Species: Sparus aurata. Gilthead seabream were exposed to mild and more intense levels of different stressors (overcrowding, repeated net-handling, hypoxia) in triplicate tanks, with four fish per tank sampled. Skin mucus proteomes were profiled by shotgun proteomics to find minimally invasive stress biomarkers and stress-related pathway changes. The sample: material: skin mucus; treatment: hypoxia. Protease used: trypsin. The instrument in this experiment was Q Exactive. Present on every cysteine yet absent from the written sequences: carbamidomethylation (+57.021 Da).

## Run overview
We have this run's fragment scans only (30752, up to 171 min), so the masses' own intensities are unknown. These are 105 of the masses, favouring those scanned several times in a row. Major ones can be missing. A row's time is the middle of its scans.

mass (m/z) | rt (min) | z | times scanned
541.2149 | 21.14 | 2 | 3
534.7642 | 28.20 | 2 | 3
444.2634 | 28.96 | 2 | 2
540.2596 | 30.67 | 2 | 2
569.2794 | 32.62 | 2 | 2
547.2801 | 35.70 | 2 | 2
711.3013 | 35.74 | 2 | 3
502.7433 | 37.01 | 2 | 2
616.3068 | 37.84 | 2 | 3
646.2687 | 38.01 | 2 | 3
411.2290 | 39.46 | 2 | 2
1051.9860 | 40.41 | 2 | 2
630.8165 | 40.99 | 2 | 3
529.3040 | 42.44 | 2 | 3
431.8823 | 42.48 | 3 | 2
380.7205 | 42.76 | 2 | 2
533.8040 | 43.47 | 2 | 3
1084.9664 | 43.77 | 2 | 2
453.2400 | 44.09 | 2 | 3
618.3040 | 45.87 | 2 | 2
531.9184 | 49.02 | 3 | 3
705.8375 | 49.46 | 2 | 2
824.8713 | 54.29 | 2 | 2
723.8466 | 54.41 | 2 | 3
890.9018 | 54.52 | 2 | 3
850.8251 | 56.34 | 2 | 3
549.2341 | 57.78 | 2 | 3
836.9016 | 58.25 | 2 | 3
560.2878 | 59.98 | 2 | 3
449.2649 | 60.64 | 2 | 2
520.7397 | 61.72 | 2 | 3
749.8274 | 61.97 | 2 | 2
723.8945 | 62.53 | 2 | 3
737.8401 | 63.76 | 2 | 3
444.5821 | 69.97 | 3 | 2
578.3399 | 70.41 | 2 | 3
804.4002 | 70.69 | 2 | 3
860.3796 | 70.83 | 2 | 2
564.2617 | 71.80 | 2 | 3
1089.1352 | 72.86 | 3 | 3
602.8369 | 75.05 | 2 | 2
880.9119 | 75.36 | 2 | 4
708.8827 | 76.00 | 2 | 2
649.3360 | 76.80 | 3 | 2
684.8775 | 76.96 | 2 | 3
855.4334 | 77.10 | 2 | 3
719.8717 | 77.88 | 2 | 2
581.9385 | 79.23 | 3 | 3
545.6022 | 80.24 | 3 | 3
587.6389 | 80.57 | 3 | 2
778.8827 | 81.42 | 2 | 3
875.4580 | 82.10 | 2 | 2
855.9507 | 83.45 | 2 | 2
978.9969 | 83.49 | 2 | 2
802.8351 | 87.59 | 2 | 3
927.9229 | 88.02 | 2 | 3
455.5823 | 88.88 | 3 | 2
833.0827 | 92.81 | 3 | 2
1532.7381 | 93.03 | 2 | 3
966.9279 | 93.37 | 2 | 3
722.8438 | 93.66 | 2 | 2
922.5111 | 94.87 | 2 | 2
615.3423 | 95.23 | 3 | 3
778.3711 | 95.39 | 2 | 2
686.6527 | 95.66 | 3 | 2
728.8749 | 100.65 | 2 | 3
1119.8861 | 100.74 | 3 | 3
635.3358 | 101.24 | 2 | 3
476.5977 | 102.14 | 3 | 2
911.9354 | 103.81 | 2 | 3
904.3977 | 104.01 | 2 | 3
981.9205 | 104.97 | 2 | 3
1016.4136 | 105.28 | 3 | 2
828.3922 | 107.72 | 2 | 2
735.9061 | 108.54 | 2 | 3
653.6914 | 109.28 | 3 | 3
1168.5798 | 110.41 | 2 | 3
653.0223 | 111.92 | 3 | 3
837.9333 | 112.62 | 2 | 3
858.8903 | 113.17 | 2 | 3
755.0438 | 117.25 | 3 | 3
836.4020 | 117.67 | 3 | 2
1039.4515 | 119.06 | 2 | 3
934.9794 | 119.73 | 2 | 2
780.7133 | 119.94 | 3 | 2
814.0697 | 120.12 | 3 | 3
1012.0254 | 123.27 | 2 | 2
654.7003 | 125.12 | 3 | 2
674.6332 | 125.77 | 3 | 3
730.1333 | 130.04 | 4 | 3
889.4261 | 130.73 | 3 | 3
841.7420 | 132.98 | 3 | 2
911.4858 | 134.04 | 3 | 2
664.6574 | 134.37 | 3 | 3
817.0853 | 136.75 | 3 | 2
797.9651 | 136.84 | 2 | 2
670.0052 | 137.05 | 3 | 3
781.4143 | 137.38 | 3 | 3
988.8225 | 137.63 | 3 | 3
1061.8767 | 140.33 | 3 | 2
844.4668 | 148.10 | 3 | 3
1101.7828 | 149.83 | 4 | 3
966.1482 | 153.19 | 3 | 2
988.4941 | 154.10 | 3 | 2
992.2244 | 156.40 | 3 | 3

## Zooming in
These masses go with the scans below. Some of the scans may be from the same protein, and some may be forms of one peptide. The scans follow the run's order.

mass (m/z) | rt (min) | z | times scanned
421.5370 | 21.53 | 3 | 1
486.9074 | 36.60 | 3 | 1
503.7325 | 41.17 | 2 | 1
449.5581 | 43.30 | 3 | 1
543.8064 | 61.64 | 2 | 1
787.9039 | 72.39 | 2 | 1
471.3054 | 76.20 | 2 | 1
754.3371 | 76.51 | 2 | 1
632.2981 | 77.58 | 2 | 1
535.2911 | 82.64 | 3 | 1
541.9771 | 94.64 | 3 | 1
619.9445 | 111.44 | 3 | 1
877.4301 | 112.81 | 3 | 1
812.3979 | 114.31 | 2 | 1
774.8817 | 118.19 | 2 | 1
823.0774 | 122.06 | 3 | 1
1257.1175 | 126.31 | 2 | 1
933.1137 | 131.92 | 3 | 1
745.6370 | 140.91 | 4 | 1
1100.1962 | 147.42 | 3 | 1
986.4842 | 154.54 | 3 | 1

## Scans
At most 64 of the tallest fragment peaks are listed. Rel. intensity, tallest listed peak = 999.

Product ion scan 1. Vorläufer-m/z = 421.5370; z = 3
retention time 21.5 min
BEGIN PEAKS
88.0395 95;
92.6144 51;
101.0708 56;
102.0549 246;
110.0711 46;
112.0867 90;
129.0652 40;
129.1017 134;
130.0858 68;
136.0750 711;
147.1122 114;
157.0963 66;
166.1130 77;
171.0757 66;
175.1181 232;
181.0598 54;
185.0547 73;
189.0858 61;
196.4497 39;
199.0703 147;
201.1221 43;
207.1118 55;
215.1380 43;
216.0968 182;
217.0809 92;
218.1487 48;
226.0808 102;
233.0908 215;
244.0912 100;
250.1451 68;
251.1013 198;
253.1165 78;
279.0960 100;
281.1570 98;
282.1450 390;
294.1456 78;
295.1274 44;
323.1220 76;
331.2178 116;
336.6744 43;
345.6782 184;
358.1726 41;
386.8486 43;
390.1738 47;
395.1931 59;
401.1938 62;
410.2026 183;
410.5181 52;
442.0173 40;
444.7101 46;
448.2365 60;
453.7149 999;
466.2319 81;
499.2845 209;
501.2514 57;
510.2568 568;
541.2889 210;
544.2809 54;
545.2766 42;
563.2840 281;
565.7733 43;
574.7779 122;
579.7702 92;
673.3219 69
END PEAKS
Call: NELSEETERR
Assignment confidence: secure, 99%
Peaks accounted for: y7++ at 453.7149, y8++ at 510.2568, immonium E at 102.0549, y1 at 175.1181, y5++ at 345.6782, y6++ at 410.2026, a2 at 216.0968, int SE-H2O at 199.0703, y9++ at 574.7779, y2 at 331.2178, b2-H2O at 226.0808, b2 at 244.0912, y4++ at 281.1570, int SE at 217.0809, immonium R-NH3 at 112.0867, y2++ at 166.1130, y5-NH3 at 673.3219, y6-H2O++ at 401.1938, int SE-CO at 189.0858, y8-H2O++ at 501.2514, y4-NH3 at 544.2809, y7-H2O++ at 444.7101, y9-H2O++ at 565.7733, y5-H2O++ at 336.6744, int LS at 201.1221

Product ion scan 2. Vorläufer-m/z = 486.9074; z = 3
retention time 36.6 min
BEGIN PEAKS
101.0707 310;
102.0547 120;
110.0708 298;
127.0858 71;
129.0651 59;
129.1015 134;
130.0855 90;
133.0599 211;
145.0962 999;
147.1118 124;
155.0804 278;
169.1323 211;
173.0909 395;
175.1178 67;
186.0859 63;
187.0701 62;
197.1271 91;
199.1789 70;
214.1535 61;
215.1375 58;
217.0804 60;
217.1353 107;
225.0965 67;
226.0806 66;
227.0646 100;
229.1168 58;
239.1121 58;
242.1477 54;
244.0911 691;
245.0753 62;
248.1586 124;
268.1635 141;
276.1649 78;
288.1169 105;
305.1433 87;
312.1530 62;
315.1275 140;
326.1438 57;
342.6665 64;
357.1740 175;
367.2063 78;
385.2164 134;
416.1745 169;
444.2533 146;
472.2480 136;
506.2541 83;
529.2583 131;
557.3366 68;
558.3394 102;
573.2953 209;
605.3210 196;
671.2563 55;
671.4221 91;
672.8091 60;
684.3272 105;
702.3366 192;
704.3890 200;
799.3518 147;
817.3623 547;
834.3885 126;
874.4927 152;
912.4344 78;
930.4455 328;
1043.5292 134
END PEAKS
Call: TADQLLDETSHTK
Assignment confidence: secure, 99%
Peaks accounted for: a2 at 145.0962, int DQ at 244.0911, y7 at 817.3623, b2 at 173.0909, y8 at 930.4455, immonium Q at 101.0707, immonium H at 110.0708, b2-H2O at 155.0804, y5 at 573.2953, y6 at 702.3366, int DQL at 357.1740, b4 at 416.1745, y7-H2O at 799.3518, int ADQ at 315.1275, y4 at 472.2480, y3 at 385.2164, y9 at 1043.5292, y1-H2O at 129.1015, b5 at 529.2583, y1 at 147.1118, y2 at 248.1586, immonium E at 102.0547, y6-H2O at 684.3272, b3 at 288.1169, int DE-H2O at 227.0646, y1-NH3 at 130.0855, y3-H2O at 367.2063, y8-H2O at 912.4344, int SH at 225.0965, y6-H2O++ at 342.6665, int DE at 245.0753, int AD at 187.0701, int QL-CO at 214.1535, int DE-CO at 217.0804, int HT at 239.1121, int LD at 229.1168, int TSH at 326.1438, int QL at 242.1477

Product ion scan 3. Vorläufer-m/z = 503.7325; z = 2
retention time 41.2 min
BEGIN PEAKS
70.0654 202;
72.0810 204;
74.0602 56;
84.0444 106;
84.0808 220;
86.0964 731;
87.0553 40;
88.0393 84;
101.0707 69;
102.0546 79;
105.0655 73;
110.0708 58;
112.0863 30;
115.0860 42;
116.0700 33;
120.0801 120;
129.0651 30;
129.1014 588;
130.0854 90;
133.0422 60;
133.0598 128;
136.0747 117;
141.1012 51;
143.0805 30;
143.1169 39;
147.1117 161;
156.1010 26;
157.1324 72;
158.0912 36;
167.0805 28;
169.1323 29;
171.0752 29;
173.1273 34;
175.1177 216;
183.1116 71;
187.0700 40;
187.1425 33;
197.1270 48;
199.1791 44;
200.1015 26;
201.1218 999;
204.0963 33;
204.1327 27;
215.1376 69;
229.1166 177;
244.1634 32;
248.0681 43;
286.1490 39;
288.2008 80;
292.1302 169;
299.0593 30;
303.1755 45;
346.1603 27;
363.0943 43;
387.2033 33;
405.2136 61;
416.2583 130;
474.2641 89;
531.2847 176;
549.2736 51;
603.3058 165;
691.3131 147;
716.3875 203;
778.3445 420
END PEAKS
Call: DLSCDLQR
Assignment confidence: secure, 99%
Peaks accounted for: a2 at 201.1218, immonium L/I at 86.0964, y6 at 778.3445, y1 at 175.1177, b2 at 229.1166, y4 at 531.2847, y5 at 691.3131, y3 at 416.2583, immonium Q-NH3 at 84.0444, a1 at 88.0393, immonium Q at 101.0707, immonium C(cam) at 133.0422, y2 at 303.1755, int SC at 248.0681, int SCD at 363.0943, y2-NH3 at 286.1490, y1-NH3 at 158.0912, immonium R-NH3 at 112.0863, y5++ at 346.1603

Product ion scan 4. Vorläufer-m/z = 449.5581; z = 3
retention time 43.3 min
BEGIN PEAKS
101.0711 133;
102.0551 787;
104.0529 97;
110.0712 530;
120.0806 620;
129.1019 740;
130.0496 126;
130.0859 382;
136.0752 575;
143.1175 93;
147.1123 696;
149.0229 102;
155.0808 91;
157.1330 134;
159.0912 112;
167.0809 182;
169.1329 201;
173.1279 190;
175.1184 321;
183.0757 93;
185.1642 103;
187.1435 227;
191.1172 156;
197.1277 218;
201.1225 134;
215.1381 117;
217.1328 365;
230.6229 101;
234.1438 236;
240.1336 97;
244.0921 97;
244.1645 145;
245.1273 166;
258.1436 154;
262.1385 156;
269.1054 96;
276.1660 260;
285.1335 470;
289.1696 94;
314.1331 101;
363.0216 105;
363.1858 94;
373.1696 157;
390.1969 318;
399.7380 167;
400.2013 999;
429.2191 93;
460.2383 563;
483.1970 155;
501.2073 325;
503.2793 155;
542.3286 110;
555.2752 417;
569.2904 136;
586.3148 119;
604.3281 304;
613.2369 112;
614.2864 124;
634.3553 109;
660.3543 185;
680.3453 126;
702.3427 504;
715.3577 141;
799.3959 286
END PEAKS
Call: FHSEIETLNEK
Assignment confidence: secure, 99%
Peaks accounted for: immonium E at 102.0551, y1-H2O at 129.1019, y1 at 147.1123, immonium F at 120.0806, immonium H at 110.0712, b2 at 285.1335, y1-NH3 at 130.0859, b4 at 501.2073, y3 at 390.1969, y5 at 604.3281, y3-NH3 at 373.1696, b4-H2O at 483.1970, y4 at 503.2793, y2-H2O at 258.1436, y6-H2O at 715.3577, b5 at 614.2864, y5-H2O at 586.3148

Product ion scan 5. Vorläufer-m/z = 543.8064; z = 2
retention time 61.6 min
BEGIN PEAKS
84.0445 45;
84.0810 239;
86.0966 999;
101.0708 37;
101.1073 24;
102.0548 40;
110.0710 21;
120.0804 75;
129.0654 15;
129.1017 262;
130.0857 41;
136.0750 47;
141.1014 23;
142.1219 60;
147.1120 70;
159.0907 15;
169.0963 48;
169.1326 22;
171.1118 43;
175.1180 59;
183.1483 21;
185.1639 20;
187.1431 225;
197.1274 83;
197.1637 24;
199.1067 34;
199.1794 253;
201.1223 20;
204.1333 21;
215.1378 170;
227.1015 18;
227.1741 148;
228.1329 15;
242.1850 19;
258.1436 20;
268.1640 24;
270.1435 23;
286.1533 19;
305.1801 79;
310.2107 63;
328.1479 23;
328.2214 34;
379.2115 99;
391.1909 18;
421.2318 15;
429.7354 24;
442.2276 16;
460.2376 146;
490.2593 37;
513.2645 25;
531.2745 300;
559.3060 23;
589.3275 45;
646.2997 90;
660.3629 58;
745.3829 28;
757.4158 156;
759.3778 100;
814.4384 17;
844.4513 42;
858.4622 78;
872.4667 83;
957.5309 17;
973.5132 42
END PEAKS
Call: ITILDPETGK
Assignment confidence: uncertain, 50%
Also possible: ITIIDPETGK [uncertain, 50%]
Mass alone cannot separate the I and L versions.
Peaks accounted for, assuming the first: immonium L/I at 86.0966, y5 at 531.2745, y1-H2O at 129.1017, int IL-CO at 199.1794, immonium K-NH3 at 84.0810, a2 at 187.1431, b2 at 215.1378, int IL at 227.1741, y7 at 759.3778, y6 at 646.2997, b2-H2O at 197.1274, y8 at 872.4667, y3 at 305.1801, y1 at 147.1120, b3-H2O at 310.2107, immonium E-H2O at 84.0445, y9 at 973.5132, y1-NH3 at 130.0857, immonium E at 102.0548, int PE-CO at 199.1067, b3 at 328.2214, y5-H2O at 513.2645, immonium K at 101.1073, int PET at 328.1479, y2 at 204.1333, int PE at 227.1015
Another precursor seems to contribute: KLVWVPSEK (2+), giving b2 at 242.1850, y4 at 460.2376, y5 at 559.3060, y6 at 745.3829, y7 at 844.4513, y8 at 957.5309

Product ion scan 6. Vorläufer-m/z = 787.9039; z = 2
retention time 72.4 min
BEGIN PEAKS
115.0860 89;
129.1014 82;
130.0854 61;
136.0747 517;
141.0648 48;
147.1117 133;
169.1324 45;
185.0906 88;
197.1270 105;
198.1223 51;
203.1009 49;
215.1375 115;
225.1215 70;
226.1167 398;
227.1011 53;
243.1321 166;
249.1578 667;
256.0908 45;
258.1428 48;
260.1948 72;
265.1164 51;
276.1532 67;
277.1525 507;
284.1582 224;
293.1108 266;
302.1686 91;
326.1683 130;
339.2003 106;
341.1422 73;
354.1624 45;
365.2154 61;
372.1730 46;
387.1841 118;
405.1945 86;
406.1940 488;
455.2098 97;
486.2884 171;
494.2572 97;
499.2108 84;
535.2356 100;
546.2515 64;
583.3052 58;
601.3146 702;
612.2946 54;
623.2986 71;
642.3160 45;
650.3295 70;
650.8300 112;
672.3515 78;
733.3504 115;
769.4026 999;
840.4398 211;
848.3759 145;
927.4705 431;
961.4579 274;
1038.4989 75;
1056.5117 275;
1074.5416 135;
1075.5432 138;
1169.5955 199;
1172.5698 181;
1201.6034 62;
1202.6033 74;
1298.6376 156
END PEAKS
Call: IYELESAPAPVEEK
Assignment confidence: secure, 99%
Peaks accounted for: y7 at 769.4026, y5 at 601.3146, a2 at 249.1578, immonium Y at 136.0747, b2 at 277.1525, b3 at 406.1940, y9 at 927.4705, y10 at 1056.5117, int YE at 293.1108, y8 at 840.4398, y11 at 1169.5955, int EL at 243.1321, y12 at 1298.6376, y1 at 147.1117, int PVE at 326.1683, y3-H2O at 387.1841, int EL-CO at 215.1375, int PV at 197.1270, int YELE at 535.2356, int PAPVE at 494.2572, int PVEE at 455.2098, y3 at 405.1945, y1-H2O at 129.1014, y6 at 672.3515, y10-H2O at 1038.4989, int PAPVEE at 623.2986, int EL-H2O at 225.1215, y2 at 276.1532, y1-NH3 at 130.0854, int PAPV at 365.2154, y5-H2O at 583.3052, int YE-CO at 265.1164, y2-H2O at 258.1428, int ELE at 372.1730, int PV-CO at 169.1324, int ELE-H2O at 354.1624
Another precursor seems to contribute: ASDPQILDSCPEIK (2+), giving y2 at 260.1948, y4 at 486.2884, b5 at 499.2108, b6 at 612.2946, y6 at 733.3504, y7 at 848.3759, y8 at 961.4579, y9 at 1074.5416, y10 at 1202.6033

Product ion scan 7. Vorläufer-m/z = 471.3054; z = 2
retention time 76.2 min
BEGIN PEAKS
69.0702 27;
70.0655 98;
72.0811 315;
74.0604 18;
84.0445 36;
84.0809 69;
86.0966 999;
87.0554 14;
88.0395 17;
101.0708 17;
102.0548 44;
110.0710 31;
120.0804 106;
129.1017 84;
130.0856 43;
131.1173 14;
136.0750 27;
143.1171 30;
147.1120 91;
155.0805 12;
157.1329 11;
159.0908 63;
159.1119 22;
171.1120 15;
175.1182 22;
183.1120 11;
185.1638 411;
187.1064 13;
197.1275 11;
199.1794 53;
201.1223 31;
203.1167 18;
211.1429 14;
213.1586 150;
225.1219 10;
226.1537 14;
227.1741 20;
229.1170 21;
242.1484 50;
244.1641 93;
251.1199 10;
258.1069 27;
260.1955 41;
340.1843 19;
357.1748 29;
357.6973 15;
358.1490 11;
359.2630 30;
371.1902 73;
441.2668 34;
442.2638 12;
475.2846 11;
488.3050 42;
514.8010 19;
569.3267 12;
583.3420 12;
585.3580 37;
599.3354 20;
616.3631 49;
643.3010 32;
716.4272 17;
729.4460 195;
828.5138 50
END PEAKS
Call: IVIQEVLK
Assignment confidence: secure, 99%
Peaks accounted for: immonium L/I at 86.0966, a2 at 185.1638, immonium V at 72.0811, y6 at 729.4460, b2 at 213.1586, y1 at 147.1120, y1-H2O at 129.1017, int IQE at 371.1902, immonium K-NH3 at 84.0809, int IQ at 242.1484, y7 at 828.5138, y5 at 616.3631, immonium E at 102.0548, y1-NH3 at 130.0856, y4 at 488.3050, y2 at 260.1955, immonium E-H2O at 84.0445, int EV-CO at 201.1223, y3 at 359.2630, int QEV at 357.1748, int QE at 258.1069, int EV at 229.1170, y5-NH3 at 599.3354, immonium Q at 101.0708, b5 at 583.3420

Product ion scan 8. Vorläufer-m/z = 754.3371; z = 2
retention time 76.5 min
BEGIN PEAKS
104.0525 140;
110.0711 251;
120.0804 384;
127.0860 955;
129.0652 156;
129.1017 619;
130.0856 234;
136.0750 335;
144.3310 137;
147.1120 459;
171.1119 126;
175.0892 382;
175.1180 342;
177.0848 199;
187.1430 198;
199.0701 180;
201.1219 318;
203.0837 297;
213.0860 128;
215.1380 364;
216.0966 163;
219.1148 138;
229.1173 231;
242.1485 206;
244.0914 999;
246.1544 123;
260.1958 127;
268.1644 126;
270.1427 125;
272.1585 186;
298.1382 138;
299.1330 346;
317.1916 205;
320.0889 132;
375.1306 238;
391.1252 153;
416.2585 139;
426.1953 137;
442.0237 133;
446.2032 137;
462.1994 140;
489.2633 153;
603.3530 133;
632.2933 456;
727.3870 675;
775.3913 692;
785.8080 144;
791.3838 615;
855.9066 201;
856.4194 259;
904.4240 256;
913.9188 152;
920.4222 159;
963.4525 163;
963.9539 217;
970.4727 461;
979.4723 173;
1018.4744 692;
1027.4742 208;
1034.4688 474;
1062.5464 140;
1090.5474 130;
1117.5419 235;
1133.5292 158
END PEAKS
Call: AGDMVNEPMM(+15.99)VAAR
Assignment confidence: uncertain, 45%
Also possible: AGDMVNEPM(+15.99)MVAAR [outside chance, 30%]; AGDM(+15.99)VNEPMMVAAR [outside chance, 25%]
The site of the modification is ambiguous.
Peaks accounted for, assuming the first: b3 at 244.0914, y7-CH4SO at 727.3870, y7 at 791.3838, y9 at 1034.4688, y9-CH4SO at 970.4727, y1 at 175.1180, b4 at 375.1306, int VAA at 242.1485, y3 at 317.1916, a3 at 216.0966, y8 at 920.4222, y10 at 1133.5292, b2 at 129.0652, immonium M at 104.0525, y4 at 416.2585, y2 at 246.1544

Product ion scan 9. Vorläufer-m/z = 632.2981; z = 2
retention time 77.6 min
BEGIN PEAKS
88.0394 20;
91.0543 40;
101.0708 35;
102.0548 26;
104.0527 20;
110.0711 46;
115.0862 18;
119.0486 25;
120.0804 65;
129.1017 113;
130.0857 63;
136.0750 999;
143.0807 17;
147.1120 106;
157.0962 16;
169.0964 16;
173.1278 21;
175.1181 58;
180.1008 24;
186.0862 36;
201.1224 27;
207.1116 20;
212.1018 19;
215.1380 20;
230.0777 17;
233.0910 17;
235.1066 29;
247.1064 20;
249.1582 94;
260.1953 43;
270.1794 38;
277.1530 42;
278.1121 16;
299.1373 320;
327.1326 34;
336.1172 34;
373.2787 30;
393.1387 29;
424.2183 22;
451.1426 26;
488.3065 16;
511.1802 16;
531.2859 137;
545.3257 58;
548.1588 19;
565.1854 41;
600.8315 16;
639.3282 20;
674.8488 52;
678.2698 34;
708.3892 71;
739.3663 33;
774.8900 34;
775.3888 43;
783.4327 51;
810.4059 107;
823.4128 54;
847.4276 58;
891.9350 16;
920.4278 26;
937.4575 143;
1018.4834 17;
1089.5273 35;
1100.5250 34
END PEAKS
Call: YYNDYGDIIK
Assignment confidence: secure, 99%
Peaks accounted for: immonium Y at 136.0750, a2 at 299.1373, y8 at 937.4575, y1-H2O at 129.1017, y1 at 147.1120, y6 at 708.3892, y1-NH3 at 130.0857, y5 at 545.3257, y7 at 823.4128, y2 at 260.1953, b2 at 327.1326, int DYG at 336.1172, y9 at 1100.5250, y3 at 373.2787, int YND at 393.1387, y8-NH3 at 920.4278, int DYGD at 451.1426, immonium D at 88.0394, int ND at 230.0777, y4 at 488.3065, int YN at 278.1121

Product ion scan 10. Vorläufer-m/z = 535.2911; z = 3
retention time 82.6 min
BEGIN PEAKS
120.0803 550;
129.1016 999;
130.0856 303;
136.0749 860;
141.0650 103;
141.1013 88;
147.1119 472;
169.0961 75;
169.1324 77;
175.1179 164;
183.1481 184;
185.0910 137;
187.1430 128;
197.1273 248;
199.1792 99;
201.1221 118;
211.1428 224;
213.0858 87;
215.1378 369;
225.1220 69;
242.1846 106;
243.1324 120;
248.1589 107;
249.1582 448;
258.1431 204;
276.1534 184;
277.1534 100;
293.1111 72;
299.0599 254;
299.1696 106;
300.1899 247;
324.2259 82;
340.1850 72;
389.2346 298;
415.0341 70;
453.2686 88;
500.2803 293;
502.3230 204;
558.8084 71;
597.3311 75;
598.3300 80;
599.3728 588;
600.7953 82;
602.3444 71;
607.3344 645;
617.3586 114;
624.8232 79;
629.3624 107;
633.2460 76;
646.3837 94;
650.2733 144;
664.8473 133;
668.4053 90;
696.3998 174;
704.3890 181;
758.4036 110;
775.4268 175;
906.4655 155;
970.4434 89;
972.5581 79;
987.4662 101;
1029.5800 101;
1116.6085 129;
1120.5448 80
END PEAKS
Call: ELIKYENDPLLEK
Assignment confidence: secure, 99%
Peaks accounted for: y1-H2O at 129.1016, immonium Y at 136.0749, y5 at 599.3728, y1 at 147.1119, a2 at 215.1378, y1-NH3 at 130.0856, y3 at 389.2346, y5++ at 300.1899, y4 at 502.3230, y2-H2O at 258.1431, y2 at 276.1534, b2 at 243.1324, b6-H2O at 758.4036, b5-H2O at 629.3624, b8-H2O at 987.4662, int PLLE at 453.2686, int PLL at 324.2259, y9 at 1120.5448, y10++ at 624.8232, b2-H2O at 225.1220

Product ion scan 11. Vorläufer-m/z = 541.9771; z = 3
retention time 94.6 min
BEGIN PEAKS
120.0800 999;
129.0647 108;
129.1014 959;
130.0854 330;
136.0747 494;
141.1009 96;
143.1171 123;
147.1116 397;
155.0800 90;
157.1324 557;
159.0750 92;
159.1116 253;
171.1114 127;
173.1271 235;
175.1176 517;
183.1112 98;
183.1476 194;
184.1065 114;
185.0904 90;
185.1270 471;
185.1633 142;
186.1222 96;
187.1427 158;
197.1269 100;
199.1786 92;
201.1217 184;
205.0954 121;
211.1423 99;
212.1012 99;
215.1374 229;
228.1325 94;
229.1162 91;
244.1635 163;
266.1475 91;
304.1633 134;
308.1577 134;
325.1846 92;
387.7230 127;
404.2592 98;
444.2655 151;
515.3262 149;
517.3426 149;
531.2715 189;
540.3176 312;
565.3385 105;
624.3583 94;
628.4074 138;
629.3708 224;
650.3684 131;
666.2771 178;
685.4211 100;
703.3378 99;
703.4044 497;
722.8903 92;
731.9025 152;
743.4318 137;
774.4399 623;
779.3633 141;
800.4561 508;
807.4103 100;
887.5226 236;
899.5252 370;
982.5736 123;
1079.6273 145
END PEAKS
Call: NPIGNAGLLAGEITKR
Assignment confidence: secure, 99%
Peaks accounted for: y7 at 774.4399, y1 at 175.1176, y6 at 703.4044, y8 at 887.5226, y8++ at 444.2655, y4 at 517.3426, b3-NH3 at 308.1577, y13++ at 650.3684, y7++ at 387.7230, a2 at 184.1065, b2 at 212.1012, y3 at 404.2592, b3 at 325.1846

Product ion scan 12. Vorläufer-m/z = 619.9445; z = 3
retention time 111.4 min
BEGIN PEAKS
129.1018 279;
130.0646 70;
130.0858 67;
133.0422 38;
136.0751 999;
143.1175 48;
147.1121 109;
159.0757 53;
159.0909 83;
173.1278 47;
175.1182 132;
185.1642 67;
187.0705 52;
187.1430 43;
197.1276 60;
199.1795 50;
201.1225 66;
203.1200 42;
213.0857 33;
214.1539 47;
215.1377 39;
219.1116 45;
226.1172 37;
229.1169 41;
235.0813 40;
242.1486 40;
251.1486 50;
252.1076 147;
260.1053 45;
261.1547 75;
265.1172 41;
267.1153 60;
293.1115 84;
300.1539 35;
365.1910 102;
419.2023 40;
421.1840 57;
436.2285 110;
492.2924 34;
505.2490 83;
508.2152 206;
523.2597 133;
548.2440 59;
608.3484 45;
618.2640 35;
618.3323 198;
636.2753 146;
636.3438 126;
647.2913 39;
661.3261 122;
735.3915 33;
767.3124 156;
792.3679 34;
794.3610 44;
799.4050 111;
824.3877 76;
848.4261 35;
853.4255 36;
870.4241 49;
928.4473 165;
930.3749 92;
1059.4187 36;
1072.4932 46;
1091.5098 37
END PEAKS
Call: NHLASLYEYMQSCNK
Assignment confidence: secure, 99%
Peaks accounted for: immonium Y at 136.0751, y1-H2O at 129.1018, y4 at 508.2152, b6-H2O at 618.3323, b8 at 928.4473, y6 at 767.3124, b2 at 252.1076, y5 at 636.2753, b5 at 523.2597, b6 at 636.3438, b7 at 799.4050, b4 at 436.2285, y1 at 147.1121, b3 at 365.1910, y7 at 930.3749, int YE at 293.1115, b5-H2O at 505.2490, y2 at 261.1547, y1-NH3 at 130.0858, int SL at 201.1225, y3 at 421.1840, int AS at 159.0757, int HL at 251.1486, int SL-CO at 173.1278, int MQ at 260.1053, a6 at 608.3484, int YE-CO at 265.1172, b4-NH3 at 419.2023, b2-NH3 at 235.0813, immonium C(cam) at 133.0422, b9 at 1091.5098, y8 at 1059.4187, y5-H2O at 618.2640

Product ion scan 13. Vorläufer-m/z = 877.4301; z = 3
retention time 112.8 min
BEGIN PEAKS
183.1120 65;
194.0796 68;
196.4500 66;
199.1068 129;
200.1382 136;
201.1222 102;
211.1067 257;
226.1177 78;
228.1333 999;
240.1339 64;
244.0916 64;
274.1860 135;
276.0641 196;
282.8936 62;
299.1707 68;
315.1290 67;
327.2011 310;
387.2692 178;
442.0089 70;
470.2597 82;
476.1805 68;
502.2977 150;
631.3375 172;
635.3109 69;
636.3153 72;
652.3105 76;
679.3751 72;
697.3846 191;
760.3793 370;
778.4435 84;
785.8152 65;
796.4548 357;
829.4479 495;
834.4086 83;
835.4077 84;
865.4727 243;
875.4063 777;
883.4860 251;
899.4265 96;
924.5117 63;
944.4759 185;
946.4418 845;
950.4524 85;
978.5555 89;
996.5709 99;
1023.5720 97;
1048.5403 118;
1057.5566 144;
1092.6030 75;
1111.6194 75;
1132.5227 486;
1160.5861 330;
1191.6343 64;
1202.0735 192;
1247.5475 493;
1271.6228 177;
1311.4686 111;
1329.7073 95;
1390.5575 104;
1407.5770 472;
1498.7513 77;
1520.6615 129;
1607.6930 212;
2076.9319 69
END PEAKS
Call: VQPTKPTTAVSLCDWADEEDIVR
Assignment confidence: secure, 99%
Peaks accounted for: b2 at 228.1333, y8 at 946.4418, y7 at 875.4063, y10 at 1247.5475, y9 at 1132.5227, y11 at 1407.5770, y6 at 760.3793, int PTK at 327.2011, b2-NH3 at 211.1067, y13 at 1607.6930, int CD at 276.0641, y21++ at 1202.0735, y3 at 387.2692, y5 at 631.3375, y4 at 502.2977, a2 at 200.1382, y2 at 274.1860, y12 at 1520.6615, int PT at 199.1068, y11-NH3 at 1390.5575, int SL at 201.1222, b10 at 1023.5720, b15-NH3++ at 834.4086, int PTTAV at 470.2597, int QP at 226.1177, b14 at 1498.7513, b11-H2O at 1092.6030, y18 at 2076.9319, int SLCD at 476.1805, int SL-H2O at 183.1120, b9 at 924.5117

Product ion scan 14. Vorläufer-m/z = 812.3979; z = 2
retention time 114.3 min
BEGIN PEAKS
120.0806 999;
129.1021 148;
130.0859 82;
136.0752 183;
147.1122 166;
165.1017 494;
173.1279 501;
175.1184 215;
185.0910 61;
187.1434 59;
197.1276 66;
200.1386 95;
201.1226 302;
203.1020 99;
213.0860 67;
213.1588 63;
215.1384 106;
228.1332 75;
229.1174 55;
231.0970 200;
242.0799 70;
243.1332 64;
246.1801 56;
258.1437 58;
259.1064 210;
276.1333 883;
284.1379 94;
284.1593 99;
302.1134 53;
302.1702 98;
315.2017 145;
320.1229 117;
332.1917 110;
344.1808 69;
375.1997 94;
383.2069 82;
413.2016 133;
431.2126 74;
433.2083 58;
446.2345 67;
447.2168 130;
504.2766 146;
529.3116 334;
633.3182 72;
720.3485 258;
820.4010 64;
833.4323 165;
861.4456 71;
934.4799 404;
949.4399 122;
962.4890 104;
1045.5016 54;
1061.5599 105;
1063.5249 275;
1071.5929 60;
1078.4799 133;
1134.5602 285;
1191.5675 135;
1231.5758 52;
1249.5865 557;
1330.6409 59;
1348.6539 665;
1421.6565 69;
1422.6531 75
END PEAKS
Call: FQVDAETLSESLER
Assignment confidence: secure, 99%
Peaks accounted for: immonium F at 120.0806, b2 at 276.1333, y12 at 1348.6539, y11 at 1249.5865, int LS-CO at 173.1279, y8 at 934.4799, int LS at 201.1226, y10 at 1134.5602, y9 at 1063.5249, y6 at 720.3485, y1 at 175.1184, b2-NH3 at 259.1064, int ET at 231.0970, y7 at 833.4323, y4 at 504.2766, int TL at 215.1384, int ET-CO at 203.1020, int TLS-H2O at 284.1593, int TLS at 302.1702, int QV-CO at 200.1386, b3 at 375.1997, int QV at 228.1332, int ETLS at 431.2126, y5 at 633.3182, int ETL at 344.1808, int ET-H2O at 213.0860, int TL-H2O at 197.1276, int LE at 243.1332, y12-H2O at 1330.6409, int TL-CO at 187.1434, y11-H2O at 1231.5758

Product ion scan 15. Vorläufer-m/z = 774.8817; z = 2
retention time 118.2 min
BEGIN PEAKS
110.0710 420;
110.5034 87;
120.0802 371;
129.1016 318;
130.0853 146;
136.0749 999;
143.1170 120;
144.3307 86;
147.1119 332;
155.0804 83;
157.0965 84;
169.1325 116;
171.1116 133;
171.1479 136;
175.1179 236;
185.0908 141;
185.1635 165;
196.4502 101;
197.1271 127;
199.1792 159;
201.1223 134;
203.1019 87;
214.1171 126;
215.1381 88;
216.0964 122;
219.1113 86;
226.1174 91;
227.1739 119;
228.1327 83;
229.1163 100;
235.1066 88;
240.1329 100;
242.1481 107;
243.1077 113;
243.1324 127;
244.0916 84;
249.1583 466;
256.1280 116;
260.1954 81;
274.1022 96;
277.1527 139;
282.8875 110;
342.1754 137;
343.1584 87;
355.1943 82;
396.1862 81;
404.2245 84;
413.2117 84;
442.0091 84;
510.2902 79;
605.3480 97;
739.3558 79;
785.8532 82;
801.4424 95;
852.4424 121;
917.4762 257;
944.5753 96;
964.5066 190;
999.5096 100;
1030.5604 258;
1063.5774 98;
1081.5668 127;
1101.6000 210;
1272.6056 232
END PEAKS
Call: LYSDAFLNDSYLK
Assignment confidence: secure, 99%
Peaks accounted for: immonium Y at 136.0749, a2 at 249.1583, immonium F at 120.0802, y1 at 147.1119, y1-H2O at 129.1016, y11 at 1272.6056, y1-NH3 at 130.0853, b2 at 277.1527, y7 at 852.4424, y8 at 999.5096, int SDA at 274.1022, int LND at 343.1584, y2 at 260.1954, y4 at 510.2902, y6 at 739.3558

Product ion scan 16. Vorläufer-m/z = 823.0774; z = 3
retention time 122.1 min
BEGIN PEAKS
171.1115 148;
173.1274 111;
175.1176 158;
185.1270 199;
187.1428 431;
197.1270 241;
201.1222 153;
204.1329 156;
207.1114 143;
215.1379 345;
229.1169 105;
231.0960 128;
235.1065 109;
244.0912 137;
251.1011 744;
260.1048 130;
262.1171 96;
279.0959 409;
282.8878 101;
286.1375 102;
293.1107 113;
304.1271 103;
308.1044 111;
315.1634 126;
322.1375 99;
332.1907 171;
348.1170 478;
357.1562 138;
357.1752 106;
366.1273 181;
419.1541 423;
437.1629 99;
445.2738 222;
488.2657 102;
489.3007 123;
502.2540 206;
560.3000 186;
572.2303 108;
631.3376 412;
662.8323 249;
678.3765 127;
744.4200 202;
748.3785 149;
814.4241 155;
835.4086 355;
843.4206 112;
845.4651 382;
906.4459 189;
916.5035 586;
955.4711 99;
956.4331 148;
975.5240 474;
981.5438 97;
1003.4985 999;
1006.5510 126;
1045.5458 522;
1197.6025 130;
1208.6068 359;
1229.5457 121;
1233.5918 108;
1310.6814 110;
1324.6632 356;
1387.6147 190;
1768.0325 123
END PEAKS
Call: LASGETLAAFCLTEPASGSDAASIK
Assignment confidence: probable, 90%
Peaks accounted for: y11 at 1003.4985, y9 at 835.4086, y11++ at 502.2540, b2 at 185.1270, y10 at 906.4459, b9 at 814.4241, y4-NH3++ at 201.1222, y8 at 748.3785, y5 at 489.3007, y13 at 1233.5918

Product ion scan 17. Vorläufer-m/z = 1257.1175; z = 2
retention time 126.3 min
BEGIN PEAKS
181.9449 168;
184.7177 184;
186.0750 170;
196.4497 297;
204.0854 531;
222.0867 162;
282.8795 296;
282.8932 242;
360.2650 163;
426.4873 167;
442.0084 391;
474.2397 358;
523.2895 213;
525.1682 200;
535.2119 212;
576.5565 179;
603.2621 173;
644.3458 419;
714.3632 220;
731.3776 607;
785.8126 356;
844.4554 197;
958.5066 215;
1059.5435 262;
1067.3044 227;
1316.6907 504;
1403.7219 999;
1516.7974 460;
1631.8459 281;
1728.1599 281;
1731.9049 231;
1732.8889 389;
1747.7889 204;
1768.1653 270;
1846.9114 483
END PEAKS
Call: SSYTNLDTNLSGSLTNLSGLNANR with an M+1 precursor
Assignment confidence: probable, 85%
Peaks accounted for: y14 at 1403.7219, y7 at 731.3776, y13 at 1316.6907, y18 at 1846.9114, y15 at 1516.7974, y6 at 644.3458, y4 at 474.2397, y10 at 1059.5435, y17 at 1731.9049, y7-NH3 at 714.3632, y9 at 958.5066, b5-H2O at 535.2119, y8 at 844.4554

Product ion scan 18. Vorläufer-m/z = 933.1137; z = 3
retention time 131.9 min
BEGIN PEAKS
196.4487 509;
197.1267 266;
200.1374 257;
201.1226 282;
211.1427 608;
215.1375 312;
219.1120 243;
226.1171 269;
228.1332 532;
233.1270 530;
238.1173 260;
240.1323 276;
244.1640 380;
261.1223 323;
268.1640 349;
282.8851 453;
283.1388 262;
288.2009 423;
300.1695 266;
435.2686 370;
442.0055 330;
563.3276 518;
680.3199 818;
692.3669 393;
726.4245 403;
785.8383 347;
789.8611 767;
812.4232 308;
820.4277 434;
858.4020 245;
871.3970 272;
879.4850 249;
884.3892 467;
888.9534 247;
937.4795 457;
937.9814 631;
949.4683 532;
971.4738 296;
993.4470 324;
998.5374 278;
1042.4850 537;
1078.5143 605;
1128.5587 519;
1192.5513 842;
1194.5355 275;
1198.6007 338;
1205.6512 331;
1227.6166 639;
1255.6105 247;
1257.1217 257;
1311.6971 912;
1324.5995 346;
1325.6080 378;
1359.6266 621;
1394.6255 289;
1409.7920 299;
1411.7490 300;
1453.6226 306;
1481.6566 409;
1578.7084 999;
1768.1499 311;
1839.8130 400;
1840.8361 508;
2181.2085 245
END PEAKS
Call: GQVQTAQVFPYPSAMNEEQEQFLR
Assignment confidence: secure, 99%
Peaks accounted for: y13 at 1578.7084, y9 at 1192.5513, y13++ at 789.8611, y8 at 1078.5143, y7 at 949.4683, y4 at 563.3276, y6 at 820.4277, y2 at 288.2009, y12 at 1481.6566, y5 at 692.3669, y3 at 435.2686, y16++ at 993.4470, b8 at 812.4232, y11 at 1394.6255, y14++ at 871.3970

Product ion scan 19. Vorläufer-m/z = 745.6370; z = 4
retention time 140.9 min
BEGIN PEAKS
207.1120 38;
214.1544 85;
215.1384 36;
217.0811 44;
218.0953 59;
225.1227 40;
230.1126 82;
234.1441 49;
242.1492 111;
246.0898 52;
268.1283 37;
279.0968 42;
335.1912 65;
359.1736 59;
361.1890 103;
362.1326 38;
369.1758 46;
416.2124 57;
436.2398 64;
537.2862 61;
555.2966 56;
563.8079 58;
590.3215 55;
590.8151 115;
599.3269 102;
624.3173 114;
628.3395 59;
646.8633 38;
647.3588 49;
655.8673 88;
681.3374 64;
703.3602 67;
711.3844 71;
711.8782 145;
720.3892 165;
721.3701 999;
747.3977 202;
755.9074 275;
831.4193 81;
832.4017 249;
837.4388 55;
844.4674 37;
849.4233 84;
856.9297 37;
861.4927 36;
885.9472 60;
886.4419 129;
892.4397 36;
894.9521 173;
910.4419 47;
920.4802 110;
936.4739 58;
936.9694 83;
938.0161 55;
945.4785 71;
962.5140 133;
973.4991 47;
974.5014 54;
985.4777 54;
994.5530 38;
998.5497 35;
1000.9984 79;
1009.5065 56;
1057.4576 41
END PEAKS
Call: QIAAHNILHQAIEAYDTQLQPSTTTSK
Assignment confidence: secure, 99%
Peaks accounted for: y7 at 721.3701, b14++ at 755.9074, y8-NH3 at 832.4017, b14-NH3++ at 747.3977, b16++ at 894.9521, b13++ at 720.3892, b13-NH3++ at 711.8782, y9 at 962.5140, b16-NH3++ at 886.4419, b11-NH3++ at 590.8151, y6 at 624.3173, b2 at 242.1492, y7++ at 361.1890, b11++ at 599.3269, b12++ at 655.8673, a2 at 214.1544, y8 at 849.4233, b17-NH3++ at 936.9694, int TQ at 230.1126, y8-H2O at 831.4193, b18-NH3++ at 1000.9984, b17++ at 945.4785, b13-H2O++ at 711.3844, y7-H2O at 703.3602, y3 at 335.1912, y4 at 436.2398, y5 at 537.2862, b16-H2O++ at 885.9472, b10++ at 563.8079, b17-H2O++ at 936.4739, y8-H2O++ at 416.2124, b10-NH3++ at 555.2966, b18++ at 1009.5065, b11-H2O++ at 590.3215, b15++ at 837.4388, y2 at 234.1441, b12-NH3++ at 647.3588, int DT at 217.0811, int YD at 279.0968, b2-NH3 at 225.1227, b12-H2O++ at 646.8633, b8-NH3 at 844.4674, b8 at 861.4927, b9 at 998.5497

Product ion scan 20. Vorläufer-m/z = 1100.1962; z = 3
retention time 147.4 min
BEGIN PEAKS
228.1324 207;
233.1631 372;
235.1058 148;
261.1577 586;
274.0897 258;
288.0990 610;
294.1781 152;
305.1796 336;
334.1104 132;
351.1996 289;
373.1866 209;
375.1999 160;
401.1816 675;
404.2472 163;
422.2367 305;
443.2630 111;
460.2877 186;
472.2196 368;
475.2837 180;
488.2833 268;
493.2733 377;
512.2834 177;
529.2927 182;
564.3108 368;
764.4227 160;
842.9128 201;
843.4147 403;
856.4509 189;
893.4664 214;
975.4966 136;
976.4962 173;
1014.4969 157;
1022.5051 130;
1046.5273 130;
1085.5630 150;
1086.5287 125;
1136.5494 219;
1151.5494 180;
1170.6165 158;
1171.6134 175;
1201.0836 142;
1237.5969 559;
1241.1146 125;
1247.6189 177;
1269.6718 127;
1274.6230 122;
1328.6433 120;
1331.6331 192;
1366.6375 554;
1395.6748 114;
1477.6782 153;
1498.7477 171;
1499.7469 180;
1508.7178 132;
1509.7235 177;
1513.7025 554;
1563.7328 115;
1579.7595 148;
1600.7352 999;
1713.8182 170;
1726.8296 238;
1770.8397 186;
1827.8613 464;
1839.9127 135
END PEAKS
Call: (+42.01)-MNLASQSGDAGGSQLLFANFNQDNTSLAVGTK
Assignment confidence: probable, 90%
Peaks accounted for: b3 at 401.1816, b2 at 288.0990, b4 at 472.2196, y3 at 305.1796, y16 at 1726.8296, a3 at 373.1866, int AVG at 228.1324, y5 at 475.2837, y14 isotope at 1509.7235, y12 at 1247.6189, y4 at 404.2472, y15 at 1579.7595, y17 at 1839.9127, y14 at 1508.7178
Another precursor seems to contribute: LFIGGLSFETNEESLAAAFGK (2+), giving b2 at 261.1577, y3 at 351.1996, y4 at 422.2367, b5 at 488.2833, y5 at 493.2733, y6 at 564.3108, y8 at 764.4227, y9 at 893.4664, y10 at 1022.5051, y11 at 1136.5494, y12 at 1237.5969, y13 at 1366.6375, y14 at 1513.7025, y15 at 1600.7352, y16 at 1713.8182, y17 at 1770.8397, y18 at 1827.8613

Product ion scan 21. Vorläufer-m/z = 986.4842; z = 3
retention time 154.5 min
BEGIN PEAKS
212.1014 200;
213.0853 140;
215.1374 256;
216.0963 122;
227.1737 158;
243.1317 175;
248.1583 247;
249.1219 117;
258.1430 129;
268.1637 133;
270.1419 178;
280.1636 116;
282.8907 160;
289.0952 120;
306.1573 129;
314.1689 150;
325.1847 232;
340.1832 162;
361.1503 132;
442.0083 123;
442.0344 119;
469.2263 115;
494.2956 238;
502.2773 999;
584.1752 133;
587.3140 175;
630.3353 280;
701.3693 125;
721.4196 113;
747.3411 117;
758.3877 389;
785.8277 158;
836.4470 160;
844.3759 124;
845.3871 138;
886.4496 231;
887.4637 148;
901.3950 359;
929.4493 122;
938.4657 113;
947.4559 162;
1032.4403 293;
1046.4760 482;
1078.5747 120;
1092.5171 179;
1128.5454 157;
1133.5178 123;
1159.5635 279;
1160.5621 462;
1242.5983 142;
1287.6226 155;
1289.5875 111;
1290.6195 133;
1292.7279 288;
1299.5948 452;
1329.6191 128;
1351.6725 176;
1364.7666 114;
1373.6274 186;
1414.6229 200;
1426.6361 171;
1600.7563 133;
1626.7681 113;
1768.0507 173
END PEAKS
Call: SLSINPLSMMLSGIVDPAVMGGFSNYEK
Assignment confidence: uncertain, 60%
Peaks accounted for: y12 at 1299.5948, y8 at 901.3950, y9 at 1032.4403, y13 at 1414.6229, b3-H2O at 270.1419, y2-H2O at 258.1430, y7 at 844.3759, y15 at 1626.7681

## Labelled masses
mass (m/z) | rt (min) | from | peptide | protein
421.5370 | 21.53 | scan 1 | NELSEETERR | Envoplakin-like (A0A671U1Y1)
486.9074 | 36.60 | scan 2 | TADQLLDETSHTK | Envoplakin-like (A0A671U1Y1)
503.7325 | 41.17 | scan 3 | DLSCDLQR | Envoplakin-like (A0A671U1Y1)
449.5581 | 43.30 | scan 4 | FHSEIETLNEK | Envoplakin-like (A0A671U1Y1)
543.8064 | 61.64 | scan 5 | ITILDPETGK (I or L uncertain) | Envoplakin-like (A0A671U1Y1)
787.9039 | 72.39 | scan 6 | IYELESAPAPVEEK | Envoplakin-like (A0A671U1Y1)
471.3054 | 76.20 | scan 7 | IVIQEVLK | Envoplakin-like (A0A671U1Y1)
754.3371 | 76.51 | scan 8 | AGDMVNEPMM(+15.99)VAAR (site uncertain) | VCL
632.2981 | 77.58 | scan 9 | YYNDYGDIIK | STAG2
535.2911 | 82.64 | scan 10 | ELIKYENDPLLEK | Envoplakin-like (A0A671U1Y1)
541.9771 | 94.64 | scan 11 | NPIGNAGLLAGEITKR | ACADVL
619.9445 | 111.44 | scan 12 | NHLASLYEYMQSCNK | Envoplakin-like (A0A671U1Y1)
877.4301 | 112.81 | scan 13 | VQPTKPTTAVSLCDWADEEDIVR | Envoplakin-like (A0A671U1Y1)
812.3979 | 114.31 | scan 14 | FQVDAETLSESLER | Envoplakin-like (A0A671U1Y1)
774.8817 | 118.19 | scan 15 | LYSDAFLNDSYLK | STAG2
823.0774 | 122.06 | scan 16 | LASGETLAAFCLTEPASGSDAASIK | ACADVL
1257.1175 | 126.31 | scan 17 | SSYTNLDTNLSGSLTNLSGLNANR with an M+1 precursor | Envoplakin-like (A0A671U1Y1)
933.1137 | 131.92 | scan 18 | GQVQTAQVFPYPSAMNEEQEQFLR | ACADVL
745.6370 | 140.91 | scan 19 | QIAAHNILHQAIEAYDTQLQPSTTTSK | Envoplakin-like (A0A671U1Y1)
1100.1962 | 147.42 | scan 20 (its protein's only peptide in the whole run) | (+42.01)-MNLASQSGDAGGSQLLFANFNQDNTSLAVGTK | WIPI2 (rests on one peptide)
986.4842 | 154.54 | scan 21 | SLSINPLSMMLSGIVDPAVMGGFSNYEK (uncertain) | DOCK5, if the peptide is right

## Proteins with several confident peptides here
- Scans 1, 2, 3, 4, 5, 6, 7, 10, 12, 13, 14, 17 and 19: 13 peptides of Envoplakin-like (LOC115575925, A0A671U1Y1). These scans cover residues 156-182, 204-218, 319-332, 386-408, 785-792, 902-911, 972-982, 1299-1311, 1429-1450, 1668-1677, 1807-1830 and 1989-2001 of its 2057 residues.
- Scans 9 and 15: 2 peptides of Cohesin subunit SA (STAG2, A0A671YXC6). These scans cover residues 312-324 and 886-895 of its 1272 residues.
- Scans 11, 16 and 18: 3 peptides of Very long-chain specific acyl-CoA dehydrogenase, mitochondrial (ACADVL, A0A671W870). These scans cover residues 51-74, 176-200 and 464-479 of its 625 residues.